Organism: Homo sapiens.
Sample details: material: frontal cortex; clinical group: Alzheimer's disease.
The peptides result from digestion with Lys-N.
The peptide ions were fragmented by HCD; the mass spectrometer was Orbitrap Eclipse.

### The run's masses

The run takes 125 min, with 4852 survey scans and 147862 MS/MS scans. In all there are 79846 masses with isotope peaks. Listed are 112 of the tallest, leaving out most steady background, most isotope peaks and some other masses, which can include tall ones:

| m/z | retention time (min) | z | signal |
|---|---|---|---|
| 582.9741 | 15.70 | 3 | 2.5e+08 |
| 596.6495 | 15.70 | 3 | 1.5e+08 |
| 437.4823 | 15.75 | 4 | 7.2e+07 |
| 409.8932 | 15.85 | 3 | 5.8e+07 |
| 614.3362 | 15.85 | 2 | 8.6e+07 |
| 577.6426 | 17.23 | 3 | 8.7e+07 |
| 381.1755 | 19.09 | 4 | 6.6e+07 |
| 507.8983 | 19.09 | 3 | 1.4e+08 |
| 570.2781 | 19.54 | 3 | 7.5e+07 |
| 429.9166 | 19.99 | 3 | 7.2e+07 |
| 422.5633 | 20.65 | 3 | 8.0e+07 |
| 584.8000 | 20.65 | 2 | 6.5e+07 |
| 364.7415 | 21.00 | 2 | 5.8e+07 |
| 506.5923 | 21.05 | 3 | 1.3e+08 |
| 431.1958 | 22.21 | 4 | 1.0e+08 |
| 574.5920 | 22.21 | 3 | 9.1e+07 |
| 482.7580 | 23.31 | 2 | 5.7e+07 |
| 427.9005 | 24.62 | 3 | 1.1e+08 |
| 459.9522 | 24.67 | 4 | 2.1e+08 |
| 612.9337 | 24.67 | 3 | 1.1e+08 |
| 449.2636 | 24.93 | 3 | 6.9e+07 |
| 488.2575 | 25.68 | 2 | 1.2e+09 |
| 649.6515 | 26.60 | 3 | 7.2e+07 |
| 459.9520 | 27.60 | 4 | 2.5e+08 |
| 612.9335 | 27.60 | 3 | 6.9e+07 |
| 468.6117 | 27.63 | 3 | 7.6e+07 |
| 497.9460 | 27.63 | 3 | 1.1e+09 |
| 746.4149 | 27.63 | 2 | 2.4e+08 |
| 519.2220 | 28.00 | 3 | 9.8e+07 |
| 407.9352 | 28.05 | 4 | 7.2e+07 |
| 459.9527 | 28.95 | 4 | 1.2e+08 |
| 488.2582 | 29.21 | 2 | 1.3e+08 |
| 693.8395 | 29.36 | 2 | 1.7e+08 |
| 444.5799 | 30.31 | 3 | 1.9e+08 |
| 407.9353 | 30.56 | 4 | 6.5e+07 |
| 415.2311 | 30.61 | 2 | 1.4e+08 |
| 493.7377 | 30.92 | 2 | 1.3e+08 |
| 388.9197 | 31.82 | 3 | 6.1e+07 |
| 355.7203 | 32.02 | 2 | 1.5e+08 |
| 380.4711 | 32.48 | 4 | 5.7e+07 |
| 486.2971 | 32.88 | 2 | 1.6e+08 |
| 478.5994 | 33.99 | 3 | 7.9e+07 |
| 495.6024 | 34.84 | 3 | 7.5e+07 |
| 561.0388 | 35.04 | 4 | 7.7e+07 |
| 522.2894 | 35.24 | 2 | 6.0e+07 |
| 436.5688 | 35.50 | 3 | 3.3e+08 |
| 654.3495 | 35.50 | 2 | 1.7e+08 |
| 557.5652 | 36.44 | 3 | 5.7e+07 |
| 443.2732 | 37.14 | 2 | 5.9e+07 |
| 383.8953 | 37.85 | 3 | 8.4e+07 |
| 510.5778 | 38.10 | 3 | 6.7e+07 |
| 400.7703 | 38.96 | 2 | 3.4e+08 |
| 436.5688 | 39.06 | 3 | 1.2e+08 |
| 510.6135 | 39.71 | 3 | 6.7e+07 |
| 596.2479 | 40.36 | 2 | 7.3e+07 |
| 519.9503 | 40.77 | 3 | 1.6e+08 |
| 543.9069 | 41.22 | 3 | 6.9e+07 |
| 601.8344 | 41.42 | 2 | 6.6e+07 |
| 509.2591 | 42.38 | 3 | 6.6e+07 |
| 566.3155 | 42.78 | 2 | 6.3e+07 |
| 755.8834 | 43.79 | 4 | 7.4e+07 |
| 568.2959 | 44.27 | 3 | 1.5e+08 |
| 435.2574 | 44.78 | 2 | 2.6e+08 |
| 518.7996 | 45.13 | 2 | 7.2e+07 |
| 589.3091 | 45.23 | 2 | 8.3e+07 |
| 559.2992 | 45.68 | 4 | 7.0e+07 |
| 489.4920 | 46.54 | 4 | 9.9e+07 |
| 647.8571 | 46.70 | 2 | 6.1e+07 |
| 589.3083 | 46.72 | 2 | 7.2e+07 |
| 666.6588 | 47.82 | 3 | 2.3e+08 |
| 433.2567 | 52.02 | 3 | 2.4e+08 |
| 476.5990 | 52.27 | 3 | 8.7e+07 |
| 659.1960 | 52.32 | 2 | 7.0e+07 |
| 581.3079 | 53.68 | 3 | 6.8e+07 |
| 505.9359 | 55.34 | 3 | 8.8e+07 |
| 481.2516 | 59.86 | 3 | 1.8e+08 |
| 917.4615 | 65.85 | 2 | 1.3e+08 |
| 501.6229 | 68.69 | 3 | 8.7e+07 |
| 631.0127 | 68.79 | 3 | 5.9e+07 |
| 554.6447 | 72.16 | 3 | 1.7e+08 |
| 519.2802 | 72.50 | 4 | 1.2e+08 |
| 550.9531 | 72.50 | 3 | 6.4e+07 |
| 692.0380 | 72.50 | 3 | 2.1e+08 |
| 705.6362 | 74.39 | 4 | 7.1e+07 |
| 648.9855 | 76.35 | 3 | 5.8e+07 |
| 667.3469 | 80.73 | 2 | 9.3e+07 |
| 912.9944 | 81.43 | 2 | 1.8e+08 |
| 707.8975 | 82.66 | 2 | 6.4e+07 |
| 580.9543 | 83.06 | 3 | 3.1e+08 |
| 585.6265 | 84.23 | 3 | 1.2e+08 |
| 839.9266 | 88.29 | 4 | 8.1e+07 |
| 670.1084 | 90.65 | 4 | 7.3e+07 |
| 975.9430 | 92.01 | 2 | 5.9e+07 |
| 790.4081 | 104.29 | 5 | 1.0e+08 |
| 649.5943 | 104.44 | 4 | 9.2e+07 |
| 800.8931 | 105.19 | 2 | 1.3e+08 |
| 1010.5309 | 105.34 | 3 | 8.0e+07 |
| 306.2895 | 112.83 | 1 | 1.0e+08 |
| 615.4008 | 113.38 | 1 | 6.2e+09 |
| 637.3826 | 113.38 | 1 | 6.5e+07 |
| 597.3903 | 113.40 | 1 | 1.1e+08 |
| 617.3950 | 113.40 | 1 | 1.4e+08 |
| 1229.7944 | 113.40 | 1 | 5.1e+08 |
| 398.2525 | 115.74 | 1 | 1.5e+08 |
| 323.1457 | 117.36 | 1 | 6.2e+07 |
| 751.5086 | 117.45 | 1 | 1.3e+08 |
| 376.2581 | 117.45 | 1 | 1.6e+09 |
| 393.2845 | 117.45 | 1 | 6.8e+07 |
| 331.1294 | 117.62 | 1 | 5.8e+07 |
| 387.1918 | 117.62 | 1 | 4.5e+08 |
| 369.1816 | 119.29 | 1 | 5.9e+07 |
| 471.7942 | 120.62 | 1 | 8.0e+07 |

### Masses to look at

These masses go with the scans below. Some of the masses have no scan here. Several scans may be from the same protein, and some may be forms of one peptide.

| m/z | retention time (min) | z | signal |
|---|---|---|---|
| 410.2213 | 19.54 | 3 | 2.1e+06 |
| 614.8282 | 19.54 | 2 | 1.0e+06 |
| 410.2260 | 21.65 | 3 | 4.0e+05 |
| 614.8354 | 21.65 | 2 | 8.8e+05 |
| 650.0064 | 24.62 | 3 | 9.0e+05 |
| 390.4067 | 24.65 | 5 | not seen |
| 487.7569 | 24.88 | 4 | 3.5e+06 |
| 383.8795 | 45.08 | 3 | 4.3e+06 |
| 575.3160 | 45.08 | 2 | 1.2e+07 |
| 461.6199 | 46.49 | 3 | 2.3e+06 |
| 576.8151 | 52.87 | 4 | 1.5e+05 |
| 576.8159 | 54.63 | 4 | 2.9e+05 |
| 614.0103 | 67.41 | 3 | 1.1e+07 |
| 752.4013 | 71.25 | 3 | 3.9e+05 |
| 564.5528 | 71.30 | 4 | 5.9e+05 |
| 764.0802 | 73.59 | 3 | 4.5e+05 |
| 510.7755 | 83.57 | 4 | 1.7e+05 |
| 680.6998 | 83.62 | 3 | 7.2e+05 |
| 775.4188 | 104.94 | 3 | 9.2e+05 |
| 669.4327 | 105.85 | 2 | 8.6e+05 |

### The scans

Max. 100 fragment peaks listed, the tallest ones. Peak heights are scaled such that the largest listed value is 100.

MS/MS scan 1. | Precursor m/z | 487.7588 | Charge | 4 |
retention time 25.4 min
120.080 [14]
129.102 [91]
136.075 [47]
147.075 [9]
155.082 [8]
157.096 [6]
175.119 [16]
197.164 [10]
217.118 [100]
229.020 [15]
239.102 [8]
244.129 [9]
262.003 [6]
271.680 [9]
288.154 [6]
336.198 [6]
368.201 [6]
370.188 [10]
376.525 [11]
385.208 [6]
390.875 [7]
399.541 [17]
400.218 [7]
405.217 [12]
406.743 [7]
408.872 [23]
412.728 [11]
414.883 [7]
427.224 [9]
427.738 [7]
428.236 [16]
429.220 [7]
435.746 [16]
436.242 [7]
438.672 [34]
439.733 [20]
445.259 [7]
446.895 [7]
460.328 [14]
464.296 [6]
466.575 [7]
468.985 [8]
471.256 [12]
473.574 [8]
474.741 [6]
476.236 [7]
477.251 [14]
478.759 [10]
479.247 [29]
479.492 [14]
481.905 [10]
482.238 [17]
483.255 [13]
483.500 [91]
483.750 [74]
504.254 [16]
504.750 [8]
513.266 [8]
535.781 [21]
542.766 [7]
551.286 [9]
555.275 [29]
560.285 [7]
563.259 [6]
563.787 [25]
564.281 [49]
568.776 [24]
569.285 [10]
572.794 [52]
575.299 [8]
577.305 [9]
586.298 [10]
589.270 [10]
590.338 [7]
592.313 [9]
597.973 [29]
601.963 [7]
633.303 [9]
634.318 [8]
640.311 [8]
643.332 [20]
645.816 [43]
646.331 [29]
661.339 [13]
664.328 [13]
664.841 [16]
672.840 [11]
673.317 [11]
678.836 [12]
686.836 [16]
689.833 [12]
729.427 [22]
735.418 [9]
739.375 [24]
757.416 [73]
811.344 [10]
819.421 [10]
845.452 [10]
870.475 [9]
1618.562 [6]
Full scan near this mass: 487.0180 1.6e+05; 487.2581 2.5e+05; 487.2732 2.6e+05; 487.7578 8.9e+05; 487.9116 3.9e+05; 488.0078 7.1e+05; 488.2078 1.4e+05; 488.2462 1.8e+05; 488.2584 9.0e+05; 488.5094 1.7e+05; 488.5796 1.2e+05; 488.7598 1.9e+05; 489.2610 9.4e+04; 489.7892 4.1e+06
Proposed sequence: KRRELEEETNAFNRR 0.99
Protein: Septin-8 (SEPTIN8, Q92599)
Ions assigned:
y1	175.119
y3	445.259
y7++	439.733
y8++	504.254
y9++	568.776
y10++	633.303
y11++	689.833
y13+++	555.275
b6++	406.743
b7++	471.256
b8++	535.781
b9++	586.298
b10++	643.332
b10+++	429.220
b11++	678.836
y3-NH3	428.236
y4-NH3	575.299
y4-NH3++	288.154
y5-NH3	646.331
b9-H2O++	577.305
b10-H2O++	634.318
prec-H2O++++	483.255
prec-NH3++++	483.500
imm F	120.080
prec-NH3++++ M+1	483.750

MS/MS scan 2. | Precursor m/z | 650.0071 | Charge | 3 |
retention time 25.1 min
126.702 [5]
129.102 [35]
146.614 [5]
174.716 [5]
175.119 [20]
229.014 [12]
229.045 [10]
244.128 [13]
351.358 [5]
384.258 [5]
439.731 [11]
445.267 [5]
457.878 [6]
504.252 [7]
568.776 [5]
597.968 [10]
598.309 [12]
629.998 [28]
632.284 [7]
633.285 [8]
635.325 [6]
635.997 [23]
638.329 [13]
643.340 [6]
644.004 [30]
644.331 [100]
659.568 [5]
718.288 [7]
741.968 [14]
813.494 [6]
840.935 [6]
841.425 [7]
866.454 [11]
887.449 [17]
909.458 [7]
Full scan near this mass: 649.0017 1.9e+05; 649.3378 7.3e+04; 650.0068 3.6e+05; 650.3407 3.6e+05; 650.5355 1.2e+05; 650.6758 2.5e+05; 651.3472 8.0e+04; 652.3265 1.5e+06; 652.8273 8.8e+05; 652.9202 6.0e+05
Same neutral mass as scan 1, at another charge and at about the same time. The peaks in common include that scan's y1, y3, y7++, y8++ and y9++.
Proposed sequence: KRRELEEETNAFNRR 0.99
Protein: Septin-8 (SEPTIN8, Q92599)
Ions assigned:
y1	175.119
y3	445.267
y7++	439.731
y8++	504.252
y9++	568.776
y10++	633.285
b14++	887.449
prec-H2O+++	644.004
prec-NH3+++	644.331

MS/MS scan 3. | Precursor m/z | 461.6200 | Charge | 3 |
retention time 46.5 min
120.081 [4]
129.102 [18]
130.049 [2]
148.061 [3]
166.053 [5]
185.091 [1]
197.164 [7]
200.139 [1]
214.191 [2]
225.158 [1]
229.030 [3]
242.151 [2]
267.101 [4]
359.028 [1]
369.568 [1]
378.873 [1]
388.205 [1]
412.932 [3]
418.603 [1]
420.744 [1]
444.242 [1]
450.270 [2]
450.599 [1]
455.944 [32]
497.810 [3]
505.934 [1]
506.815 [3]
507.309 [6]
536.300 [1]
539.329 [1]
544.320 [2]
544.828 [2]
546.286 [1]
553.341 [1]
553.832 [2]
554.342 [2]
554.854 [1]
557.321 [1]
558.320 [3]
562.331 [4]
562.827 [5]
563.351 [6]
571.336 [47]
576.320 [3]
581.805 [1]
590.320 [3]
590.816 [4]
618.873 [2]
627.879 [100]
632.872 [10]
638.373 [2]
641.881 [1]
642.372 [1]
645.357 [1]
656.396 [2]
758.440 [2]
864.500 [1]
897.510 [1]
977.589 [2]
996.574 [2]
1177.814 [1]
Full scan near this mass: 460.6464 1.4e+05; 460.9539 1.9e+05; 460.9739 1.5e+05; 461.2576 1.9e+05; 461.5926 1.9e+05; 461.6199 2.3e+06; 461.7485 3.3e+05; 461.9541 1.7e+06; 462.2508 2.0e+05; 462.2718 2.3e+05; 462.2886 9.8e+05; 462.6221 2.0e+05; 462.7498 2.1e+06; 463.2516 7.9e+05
Proposed sequence: KIQVRLVRELE 0.99
Protein: Small ribosomal subunit protein eS7 (RPS7, P62081)
Ions assigned:
y1	148.061
y4	546.286
y5	645.357
y6	758.440
y8++	507.309
y9++	571.336
y10++	627.879
y1-H2O	130.049
y7-NH3	897.510
y8-NH3	996.574
y9-H2O++	562.331
y9-NH3++	562.827
y10-H2O++	618.873
b2-NH3	225.158
b9-NH3++	553.341
a2	214.191
prec-NH3+++	455.944
int(IQ)	242.151

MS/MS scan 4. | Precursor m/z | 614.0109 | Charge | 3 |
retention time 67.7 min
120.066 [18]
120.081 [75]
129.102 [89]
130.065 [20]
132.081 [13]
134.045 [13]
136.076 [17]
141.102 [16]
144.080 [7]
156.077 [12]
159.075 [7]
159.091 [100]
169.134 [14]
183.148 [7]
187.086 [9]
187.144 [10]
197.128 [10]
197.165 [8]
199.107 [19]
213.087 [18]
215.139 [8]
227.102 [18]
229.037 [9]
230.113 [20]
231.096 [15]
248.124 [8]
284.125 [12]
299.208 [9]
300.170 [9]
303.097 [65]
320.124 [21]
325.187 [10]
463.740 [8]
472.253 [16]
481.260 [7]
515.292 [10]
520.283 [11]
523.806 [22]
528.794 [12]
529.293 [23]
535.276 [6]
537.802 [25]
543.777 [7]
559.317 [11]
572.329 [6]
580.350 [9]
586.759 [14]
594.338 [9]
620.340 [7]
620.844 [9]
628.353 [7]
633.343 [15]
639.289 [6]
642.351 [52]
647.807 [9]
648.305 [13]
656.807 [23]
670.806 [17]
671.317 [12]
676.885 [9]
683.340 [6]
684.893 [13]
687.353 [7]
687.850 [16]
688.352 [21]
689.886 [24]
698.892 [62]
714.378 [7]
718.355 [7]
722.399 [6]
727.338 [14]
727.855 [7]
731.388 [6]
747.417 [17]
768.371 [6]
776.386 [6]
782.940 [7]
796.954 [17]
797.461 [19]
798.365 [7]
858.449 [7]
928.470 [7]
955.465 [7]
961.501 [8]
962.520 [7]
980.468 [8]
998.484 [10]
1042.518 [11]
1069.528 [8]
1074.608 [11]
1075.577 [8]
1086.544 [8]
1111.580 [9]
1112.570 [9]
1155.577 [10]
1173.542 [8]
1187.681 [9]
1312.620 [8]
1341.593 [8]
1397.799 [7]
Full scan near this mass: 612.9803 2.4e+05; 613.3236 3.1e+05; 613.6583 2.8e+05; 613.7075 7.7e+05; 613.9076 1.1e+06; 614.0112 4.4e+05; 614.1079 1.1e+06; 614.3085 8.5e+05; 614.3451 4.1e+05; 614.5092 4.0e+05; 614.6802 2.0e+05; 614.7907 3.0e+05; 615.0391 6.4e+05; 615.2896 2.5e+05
Proposed sequence: unknown

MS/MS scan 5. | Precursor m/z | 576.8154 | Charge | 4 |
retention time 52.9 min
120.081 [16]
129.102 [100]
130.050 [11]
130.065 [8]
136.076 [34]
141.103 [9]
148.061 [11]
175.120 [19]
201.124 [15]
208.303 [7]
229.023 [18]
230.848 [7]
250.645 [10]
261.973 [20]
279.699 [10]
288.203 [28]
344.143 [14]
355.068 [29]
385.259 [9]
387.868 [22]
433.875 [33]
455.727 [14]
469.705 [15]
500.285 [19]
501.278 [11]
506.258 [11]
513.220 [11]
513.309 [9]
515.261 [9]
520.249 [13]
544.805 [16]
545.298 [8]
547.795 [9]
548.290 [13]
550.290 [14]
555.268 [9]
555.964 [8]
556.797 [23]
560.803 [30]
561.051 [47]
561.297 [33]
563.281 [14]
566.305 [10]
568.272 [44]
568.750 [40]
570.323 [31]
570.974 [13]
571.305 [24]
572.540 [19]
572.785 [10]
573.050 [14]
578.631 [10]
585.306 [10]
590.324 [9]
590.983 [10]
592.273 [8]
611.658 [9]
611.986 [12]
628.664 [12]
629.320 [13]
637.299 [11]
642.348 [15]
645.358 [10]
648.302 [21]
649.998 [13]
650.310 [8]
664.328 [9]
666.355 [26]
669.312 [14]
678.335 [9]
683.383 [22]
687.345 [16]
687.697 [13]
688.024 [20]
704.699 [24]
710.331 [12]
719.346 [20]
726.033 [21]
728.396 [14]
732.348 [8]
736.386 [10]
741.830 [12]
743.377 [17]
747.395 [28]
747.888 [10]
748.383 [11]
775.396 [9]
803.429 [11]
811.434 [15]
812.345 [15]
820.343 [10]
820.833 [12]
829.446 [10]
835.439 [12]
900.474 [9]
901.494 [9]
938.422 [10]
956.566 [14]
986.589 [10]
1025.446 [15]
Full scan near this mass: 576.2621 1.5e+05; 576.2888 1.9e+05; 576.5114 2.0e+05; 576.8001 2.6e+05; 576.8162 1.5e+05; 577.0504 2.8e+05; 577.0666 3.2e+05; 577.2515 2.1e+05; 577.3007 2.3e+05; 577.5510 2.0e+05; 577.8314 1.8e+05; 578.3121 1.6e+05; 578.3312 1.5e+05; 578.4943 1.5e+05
Proposed sequence: KAAVEALQSQALH[+57.0215]ATSQQPLR 0.40; other 0.60
Protein: Septin-8 (SEPTIN8, Q92599), if the peptide is right
Ions assigned:
y1	175.120
y2	288.203
y3	385.259
y4	513.309
y6	728.396
y7	829.446
y8	900.474
y9++	547.795
y13++	747.395
y14++	811.434
b6	570.323

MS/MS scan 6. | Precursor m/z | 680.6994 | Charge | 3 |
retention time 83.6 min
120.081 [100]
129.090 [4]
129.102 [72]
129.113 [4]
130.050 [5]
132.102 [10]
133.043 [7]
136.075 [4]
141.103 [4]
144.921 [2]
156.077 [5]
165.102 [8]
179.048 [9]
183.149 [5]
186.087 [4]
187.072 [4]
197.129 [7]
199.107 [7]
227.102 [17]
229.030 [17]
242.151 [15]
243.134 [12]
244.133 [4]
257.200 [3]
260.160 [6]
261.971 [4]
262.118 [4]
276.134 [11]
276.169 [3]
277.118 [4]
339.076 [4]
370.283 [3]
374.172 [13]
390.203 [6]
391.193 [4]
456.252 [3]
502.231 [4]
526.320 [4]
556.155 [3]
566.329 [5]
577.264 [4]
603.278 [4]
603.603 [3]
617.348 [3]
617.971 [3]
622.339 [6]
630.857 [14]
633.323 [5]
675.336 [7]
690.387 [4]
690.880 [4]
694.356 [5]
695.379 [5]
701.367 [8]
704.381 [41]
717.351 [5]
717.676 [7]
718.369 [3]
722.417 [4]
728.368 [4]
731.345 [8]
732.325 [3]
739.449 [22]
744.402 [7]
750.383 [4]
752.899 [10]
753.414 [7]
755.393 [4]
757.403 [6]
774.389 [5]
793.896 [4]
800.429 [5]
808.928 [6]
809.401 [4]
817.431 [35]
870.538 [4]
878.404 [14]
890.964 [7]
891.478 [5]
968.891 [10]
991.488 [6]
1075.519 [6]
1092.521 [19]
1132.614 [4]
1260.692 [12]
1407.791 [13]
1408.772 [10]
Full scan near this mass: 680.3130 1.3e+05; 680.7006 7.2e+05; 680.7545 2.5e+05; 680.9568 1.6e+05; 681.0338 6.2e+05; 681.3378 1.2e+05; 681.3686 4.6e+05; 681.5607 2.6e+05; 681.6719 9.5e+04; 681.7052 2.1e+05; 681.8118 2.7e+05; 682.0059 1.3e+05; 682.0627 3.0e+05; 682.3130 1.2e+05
Proposed sequence: KKLTGKDVNFEFPEFQL 0.99
Protein: Small ribosomal subunit protein eS7 (RPS7, P62081)
Ions assigned:
y1	132.102
y2	260.160
y5	633.323
b2	257.200
b2++	129.102
b3	370.283
b8	870.538
b10++	566.329
b11	1260.692
b11++	630.857
b12++	704.381
b14++	817.431
b15++	890.964
y2-H2O	242.151
y2-NH3	243.134
y3-NH3	390.203
b11-NH3++	622.339
b12-H2O++	695.379
b13-NH3++	744.402
b14-NH3++	808.928
int(PE-CO)	199.107
int(PE)	227.102
int(NF)	262.118
int(FQ)	276.134
int(FE)	277.118
int(EFP)	374.172
int(PEFQ)	502.231
imm F	120.081

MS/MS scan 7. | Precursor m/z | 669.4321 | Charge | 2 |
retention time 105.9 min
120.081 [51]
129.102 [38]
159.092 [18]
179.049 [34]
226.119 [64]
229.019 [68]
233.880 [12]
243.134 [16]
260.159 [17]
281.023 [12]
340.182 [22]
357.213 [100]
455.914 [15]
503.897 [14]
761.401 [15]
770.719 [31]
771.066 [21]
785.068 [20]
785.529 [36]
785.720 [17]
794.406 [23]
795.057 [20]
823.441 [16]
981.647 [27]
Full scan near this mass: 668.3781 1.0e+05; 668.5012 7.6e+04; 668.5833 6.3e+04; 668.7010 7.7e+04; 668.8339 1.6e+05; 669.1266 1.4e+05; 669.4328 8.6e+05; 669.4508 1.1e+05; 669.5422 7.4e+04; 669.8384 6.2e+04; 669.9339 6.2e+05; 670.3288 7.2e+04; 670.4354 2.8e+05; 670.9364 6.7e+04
Proposed sequence: KAIIIFVPVPQL 0.90
Protein: Small ribosomal subunit protein eS7 (RPS7, P62081)
Ions assigned:
y2	260.159
y3	357.213
b7	785.529
b9	981.647
y2-NH3	243.134
y3-NH3	340.182
imm F	120.081

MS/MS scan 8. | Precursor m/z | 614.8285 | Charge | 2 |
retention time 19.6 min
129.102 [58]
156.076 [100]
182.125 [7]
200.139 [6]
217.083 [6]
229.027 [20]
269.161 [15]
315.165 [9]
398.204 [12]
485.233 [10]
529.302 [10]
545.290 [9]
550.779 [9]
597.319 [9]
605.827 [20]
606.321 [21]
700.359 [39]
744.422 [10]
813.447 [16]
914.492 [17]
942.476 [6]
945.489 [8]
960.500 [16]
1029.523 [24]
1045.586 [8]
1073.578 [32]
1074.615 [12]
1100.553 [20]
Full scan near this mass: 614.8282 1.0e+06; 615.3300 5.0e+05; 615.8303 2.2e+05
Proposed sequence: KADTISKSELH 0.99
Protein: Septin-8 (SEPTIN8, Q92599)
Ions assigned:
y1	156.076
y2	269.161
y3	398.204
y4	485.233
y6	700.359
y7	813.447
y8	914.492
y9	1029.523
y10	1100.553
y10++	550.779
b2	200.139
b3	315.165
b5	529.302
b7	744.422
b9	960.500
b10	1073.578
b2-H2O	182.125
b9-H2O	942.476
a10	1045.586
prec-H2O++	605.827
prec-NH3++	606.321
int(DT)	217.083

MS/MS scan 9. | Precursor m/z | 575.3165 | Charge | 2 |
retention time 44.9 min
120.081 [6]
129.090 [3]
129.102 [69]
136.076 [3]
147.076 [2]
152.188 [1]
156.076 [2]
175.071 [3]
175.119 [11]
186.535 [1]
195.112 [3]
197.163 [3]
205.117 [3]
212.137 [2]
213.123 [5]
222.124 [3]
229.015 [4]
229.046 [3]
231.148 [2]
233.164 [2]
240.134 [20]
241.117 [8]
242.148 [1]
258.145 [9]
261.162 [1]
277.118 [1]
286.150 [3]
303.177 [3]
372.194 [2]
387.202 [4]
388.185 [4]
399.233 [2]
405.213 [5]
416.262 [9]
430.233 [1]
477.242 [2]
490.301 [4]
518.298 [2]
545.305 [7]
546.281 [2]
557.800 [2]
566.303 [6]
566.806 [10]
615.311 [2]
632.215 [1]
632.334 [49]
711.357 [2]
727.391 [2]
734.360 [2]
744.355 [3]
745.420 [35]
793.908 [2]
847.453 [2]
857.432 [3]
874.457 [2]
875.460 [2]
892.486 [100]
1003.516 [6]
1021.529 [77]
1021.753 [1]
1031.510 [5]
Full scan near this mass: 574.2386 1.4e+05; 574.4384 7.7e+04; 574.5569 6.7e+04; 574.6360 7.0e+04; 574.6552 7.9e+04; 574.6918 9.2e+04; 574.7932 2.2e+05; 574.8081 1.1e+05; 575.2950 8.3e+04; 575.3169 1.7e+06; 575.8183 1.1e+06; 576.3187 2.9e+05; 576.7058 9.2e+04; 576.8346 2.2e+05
Proposed sequence: KEFLSELQR 0.99
Protein: Septin-8 (SEPTIN8, Q92599)
Ions assigned:
y1	175.119
y2	303.177
y3	416.262
y4	545.305
y5	632.334
y6	745.420
y7	892.486
y8	1021.529
b2	258.145
b3	405.213
b4	518.298
b7	847.453
y2-NH3	286.150
y3-NH3	399.233
y5-NH3	615.311
y7-NH3	875.460
y8-H2O	1003.516
b2-H2O	240.134
b2-NH3	241.117
b3-H2O	387.202
b3-NH3	388.185
a4	490.301
prec-NH3++	566.806
int(FL-CO)	233.164
int(LQ)	242.148
int(FL)	261.162
int(EF)	277.118
imm F	120.081

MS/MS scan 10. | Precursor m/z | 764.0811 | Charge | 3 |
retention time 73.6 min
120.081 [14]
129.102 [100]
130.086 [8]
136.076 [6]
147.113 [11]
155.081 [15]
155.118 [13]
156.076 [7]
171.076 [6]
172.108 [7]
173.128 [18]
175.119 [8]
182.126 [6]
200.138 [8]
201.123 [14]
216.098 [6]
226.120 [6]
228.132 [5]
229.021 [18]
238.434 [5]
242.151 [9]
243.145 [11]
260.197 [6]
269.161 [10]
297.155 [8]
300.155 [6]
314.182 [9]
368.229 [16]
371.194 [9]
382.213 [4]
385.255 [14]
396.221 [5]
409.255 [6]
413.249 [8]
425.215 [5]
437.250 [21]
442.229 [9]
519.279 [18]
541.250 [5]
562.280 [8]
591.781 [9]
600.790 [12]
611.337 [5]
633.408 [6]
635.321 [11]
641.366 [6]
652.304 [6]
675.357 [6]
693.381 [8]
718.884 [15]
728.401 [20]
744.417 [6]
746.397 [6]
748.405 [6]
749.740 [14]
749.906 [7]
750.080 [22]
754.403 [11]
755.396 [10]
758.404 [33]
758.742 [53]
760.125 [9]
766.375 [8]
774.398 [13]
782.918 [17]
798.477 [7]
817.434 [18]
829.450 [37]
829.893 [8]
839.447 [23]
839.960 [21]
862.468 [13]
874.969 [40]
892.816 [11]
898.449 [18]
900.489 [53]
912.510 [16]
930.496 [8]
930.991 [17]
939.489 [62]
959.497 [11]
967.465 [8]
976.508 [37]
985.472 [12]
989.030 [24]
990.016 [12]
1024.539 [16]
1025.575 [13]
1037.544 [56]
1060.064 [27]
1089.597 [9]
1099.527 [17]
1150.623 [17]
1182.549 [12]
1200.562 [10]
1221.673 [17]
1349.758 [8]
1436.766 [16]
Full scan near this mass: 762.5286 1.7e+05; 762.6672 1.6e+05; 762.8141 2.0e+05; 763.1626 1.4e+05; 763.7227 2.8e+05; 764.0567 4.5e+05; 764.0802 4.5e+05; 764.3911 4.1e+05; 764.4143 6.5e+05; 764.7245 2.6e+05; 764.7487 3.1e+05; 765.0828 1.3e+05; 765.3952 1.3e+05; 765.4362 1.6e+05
Proposed sequence: [+43.0058]-KAAVEALQSQALHATSQQPLR 0.70; K[+43.0058]AAVEALQSQALHATSQQPLR 0.20
The doubt is over which residue is modified.
Protein: Septin-8 (SEPTIN8, Q92599)
Ions assigned (best match):
y1	175.119
y3	385.255
y5	641.366
y6	728.401
y7	829.450
y8	900.489
y9	1037.544
y9++	519.279
y10	1150.623
y11	1221.673
y11++	611.337
y12++	675.357
y13	1436.766
y13++	718.884
y14++	782.918
y15++	839.447
y16++	874.969
y17++	939.489
y18++	989.030
y19++	1024.539
y20++	1060.064
b1	172.108
b2	243.145
b3	314.182
b4	413.249
y3-NH3	368.229
y8-NH3++	442.229
y14-NH3++	774.398
y17-H2O++	930.496
y17-NH3++	930.991
b2-NH3	226.120
b3-NH3	297.155
b4-NH3	396.221
b11-NH3++	562.280
prec-NH3+++	758.404
int(QS)	216.098
int(LQ)	242.151
int(AVE)	300.155
int(AAVE)	371.194
prec-NH3+++ M+1	758.742

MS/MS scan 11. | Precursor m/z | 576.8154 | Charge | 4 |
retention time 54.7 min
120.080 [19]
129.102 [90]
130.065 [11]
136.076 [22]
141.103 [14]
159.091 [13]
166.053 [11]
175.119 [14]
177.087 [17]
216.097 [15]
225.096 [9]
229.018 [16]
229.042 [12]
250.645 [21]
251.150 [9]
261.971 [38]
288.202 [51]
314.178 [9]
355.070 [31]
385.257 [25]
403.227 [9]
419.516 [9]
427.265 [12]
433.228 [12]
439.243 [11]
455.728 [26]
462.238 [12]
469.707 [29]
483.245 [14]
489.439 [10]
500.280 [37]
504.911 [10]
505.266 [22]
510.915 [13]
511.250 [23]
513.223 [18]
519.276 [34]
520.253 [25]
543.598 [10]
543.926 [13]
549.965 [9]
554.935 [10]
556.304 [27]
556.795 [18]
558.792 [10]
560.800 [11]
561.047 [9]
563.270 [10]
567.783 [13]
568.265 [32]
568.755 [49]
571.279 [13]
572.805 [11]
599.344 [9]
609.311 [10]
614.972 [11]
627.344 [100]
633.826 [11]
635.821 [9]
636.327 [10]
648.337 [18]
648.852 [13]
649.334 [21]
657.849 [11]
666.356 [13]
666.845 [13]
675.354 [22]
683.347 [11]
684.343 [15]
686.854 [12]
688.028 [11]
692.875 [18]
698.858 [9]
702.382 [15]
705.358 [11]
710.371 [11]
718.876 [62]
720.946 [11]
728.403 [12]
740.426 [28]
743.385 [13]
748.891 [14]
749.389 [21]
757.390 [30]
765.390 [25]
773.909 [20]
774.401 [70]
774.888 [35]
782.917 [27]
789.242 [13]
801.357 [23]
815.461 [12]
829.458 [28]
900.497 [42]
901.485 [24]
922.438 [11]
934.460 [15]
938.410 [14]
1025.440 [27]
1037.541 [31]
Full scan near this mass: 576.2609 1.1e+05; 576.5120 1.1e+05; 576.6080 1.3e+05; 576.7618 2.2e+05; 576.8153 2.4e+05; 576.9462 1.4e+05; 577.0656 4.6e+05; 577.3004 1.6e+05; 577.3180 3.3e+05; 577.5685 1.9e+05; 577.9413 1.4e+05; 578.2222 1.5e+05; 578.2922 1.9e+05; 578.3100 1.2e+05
Proposed sequence: [+57.0215]-KAAVEALQSQALHATSQQPLR 0.20; KAAVE[+57.0215]ALQSQALHATSQQPLR 0.10; K[+57.0215]AAVEALQSQALHATSQQPLR 0.05; other 0.65
The doubt is over which residue is modified.
Protein: Septin-8 (SEPTIN8, Q92599), if the peptide is right
Ions assigned (best match):
y1	175.119
y2	288.202
y3	385.257
y6	728.403
y7	829.458
y8	900.497
y9	1037.541
y9++	519.276
y13++	718.876
y14++	782.917
b4	427.265
b5	556.304
b6	627.344
b6++	314.178
b7	740.426
y12-H2O++	666.356
y12-NH3++	666.845
y13-NH3++	710.371
y14-H2O++	773.909
y14-NH3++	774.401
b2-H2O++	120.080

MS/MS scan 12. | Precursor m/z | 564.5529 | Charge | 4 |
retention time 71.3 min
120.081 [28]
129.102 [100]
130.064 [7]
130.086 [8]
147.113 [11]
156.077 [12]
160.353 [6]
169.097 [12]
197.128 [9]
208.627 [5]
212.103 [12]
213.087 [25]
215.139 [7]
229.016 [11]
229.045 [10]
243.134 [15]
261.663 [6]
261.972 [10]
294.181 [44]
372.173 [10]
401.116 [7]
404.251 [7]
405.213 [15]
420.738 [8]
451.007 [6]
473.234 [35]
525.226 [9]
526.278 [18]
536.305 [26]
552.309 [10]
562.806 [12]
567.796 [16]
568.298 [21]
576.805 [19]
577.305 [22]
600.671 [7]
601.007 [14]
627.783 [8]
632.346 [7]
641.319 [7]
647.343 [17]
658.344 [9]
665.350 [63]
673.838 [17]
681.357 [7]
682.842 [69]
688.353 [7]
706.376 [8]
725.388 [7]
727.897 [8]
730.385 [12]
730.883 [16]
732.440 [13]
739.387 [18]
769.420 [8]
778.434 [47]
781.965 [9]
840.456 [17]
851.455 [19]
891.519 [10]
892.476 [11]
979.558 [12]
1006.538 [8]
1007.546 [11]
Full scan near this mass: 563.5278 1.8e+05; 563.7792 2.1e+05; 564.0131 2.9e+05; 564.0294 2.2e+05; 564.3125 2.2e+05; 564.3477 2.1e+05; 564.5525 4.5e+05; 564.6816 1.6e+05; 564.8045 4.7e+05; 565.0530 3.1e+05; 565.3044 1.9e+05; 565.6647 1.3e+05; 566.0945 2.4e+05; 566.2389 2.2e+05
Proposed sequence: KTQDPAKAPNTPDILEIEFK 0.99
Protein: Argininosuccinate synthase (ASS1, P00966)
Ions assigned:
y1	147.113
y2	294.181
y4	536.305
y5	665.350
y6	778.434
y7	891.519
y8	1006.538
y9++	552.309
b4	473.234
b6	641.319
b7	769.420
b8	840.456
b8++	420.738
b10++	526.278
b11++	576.805
b13++	682.842
b14++	739.387
y1-H2O	129.102
y1-NH3	130.086
y3-H2O	405.213
y5-H2O	647.343
b11-H2O++	567.796
b11-NH3++	568.298
b13-H2O++	673.838
b14-H2O++	730.385
b16-H2O++	851.455
int(PA)	169.097
int(PN)	212.103
int(DP)	213.087
int(LE-CO)	215.139
int(LE)	243.134
int(EIE)	372.173
int(PNTPD)	525.226
imm F	120.081
b11++ M+1	577.305
b14-H2O++ M+1	730.883

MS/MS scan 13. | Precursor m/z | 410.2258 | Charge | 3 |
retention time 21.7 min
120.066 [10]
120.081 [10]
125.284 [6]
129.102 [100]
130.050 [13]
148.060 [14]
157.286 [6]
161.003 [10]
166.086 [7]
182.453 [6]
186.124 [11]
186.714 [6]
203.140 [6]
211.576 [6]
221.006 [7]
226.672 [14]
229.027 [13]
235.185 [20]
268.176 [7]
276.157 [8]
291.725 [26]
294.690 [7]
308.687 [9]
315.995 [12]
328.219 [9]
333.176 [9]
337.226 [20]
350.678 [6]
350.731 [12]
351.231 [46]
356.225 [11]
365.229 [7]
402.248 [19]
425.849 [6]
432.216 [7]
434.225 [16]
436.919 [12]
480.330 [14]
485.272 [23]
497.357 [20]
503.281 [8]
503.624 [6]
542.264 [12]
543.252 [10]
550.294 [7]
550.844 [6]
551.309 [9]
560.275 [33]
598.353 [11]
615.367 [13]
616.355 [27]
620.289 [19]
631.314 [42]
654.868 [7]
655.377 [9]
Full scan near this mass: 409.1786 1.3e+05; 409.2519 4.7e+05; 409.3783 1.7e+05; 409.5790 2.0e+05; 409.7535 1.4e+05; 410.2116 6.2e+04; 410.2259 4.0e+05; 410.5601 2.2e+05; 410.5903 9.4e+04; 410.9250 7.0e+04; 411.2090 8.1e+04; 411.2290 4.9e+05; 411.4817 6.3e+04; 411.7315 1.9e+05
Proposed sequence: KQVEIAQREGA 0.99
Protein: Argininosuccinate synthase (ASS1, P00966)
Ions assigned:
y4	432.216
y5	560.275
y6	631.314
b3	356.225
b4	485.272
b5	598.353
y5-H2O	542.264
y5-NH3	543.252
b2-H2O++	120.081

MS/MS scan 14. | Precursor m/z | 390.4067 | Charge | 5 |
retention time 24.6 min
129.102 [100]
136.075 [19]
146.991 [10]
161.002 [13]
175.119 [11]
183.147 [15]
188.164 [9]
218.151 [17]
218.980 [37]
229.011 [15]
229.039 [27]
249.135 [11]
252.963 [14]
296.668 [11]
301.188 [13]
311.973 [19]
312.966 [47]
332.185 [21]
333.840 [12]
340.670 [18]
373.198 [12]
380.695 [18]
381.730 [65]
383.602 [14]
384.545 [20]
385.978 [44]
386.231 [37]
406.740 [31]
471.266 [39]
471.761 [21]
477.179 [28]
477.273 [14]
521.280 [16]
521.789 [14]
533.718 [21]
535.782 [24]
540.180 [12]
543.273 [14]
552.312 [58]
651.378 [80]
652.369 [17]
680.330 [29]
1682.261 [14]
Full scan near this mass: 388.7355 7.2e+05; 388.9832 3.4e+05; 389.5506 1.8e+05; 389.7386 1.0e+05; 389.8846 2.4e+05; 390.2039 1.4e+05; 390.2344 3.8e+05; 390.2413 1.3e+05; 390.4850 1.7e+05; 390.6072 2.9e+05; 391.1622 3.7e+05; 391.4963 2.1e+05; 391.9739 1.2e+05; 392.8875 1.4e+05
Same neutral mass as scan 1, at another charge. Recurring here: scan 1's b6++, b7++, b8++ and y1.
Proposed sequence: KRRELEEETNAFNRR 0.90
Protein: Septin-8 (SEPTIN8, Q92599)
Ions assigned:
y1	175.119
y4++	296.668
y5++	332.185
b6++	406.740
b7++	471.266
b8++	535.782
y6-NH3++	380.695

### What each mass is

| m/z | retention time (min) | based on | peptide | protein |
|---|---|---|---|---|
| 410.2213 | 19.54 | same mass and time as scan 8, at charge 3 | KADTISKSELH | SEPTIN8 |
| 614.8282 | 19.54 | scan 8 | KADTISKSELH | SEPTIN8 |
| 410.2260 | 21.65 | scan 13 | KQVEIAQREGA | ASS1 |
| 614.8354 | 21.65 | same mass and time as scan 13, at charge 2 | KQVEIAQREGA | ASS1 |
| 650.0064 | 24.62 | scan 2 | KRRELEEETNAFNRR | SEPTIN8 |
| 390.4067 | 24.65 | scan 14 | KRRELEEETNAFNRR | SEPTIN8 |
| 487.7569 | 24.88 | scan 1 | KRRELEEETNAFNRR | SEPTIN8 |
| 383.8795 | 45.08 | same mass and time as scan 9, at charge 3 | KEFLSELQR | SEPTIN8 |
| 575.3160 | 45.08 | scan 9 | KEFLSELQR | SEPTIN8 |
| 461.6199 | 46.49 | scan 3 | KIQVRLVRELE | RPS7 |
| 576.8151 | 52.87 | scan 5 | KAAVEALQSQALH[+57.0215]ATSQQPLR (only a guess) | SEPTIN8, if the peptide is right |
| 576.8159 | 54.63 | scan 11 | [+57.0215]-KAAVEALQSQALHATSQQPLR (only a guess) | SEPTIN8, if the peptide is right |
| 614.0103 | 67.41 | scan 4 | unassigned | - |
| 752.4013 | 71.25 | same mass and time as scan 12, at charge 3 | KTQDPAKAPNTPDILEIEFK | ASS1 |
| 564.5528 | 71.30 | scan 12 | KTQDPAKAPNTPDILEIEFK | ASS1 |
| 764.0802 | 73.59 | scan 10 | [+43.0058]-KAAVEALQSQALHATSQQPLR (site uncertain) | SEPTIN8 |
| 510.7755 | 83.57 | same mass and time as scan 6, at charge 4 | KKLTGKDVNFEFPEFQL | RPS7 |
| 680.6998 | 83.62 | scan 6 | KKLTGKDVNFEFPEFQL | RPS7 |
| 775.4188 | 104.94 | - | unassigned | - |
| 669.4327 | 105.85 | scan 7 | KAIIIFVPVPQL | RPS7 |

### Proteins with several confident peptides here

- Scans 1, 2, 8, 9, 10 and 14: 4 peptides of Septin-8 (SEPTIN8, Q92599). These scans cover residues 187-197, 331-339 and 387-422 of its 483 residues. Scans 5 and 11 may belong here too.
- Scans 3, 6 and 7: 3 peptides of Small ribosomal subunit protein eS7 (RPS7, P62081). These scans cover residues 58-69, 74-84 and 178-194 of its 194 residues.
- Scans 12 and 13: 2 peptides of Argininosuccinate synthase (ASS1, P00966). These scans cover residues 101-111 and 209-228 of its 412 residues.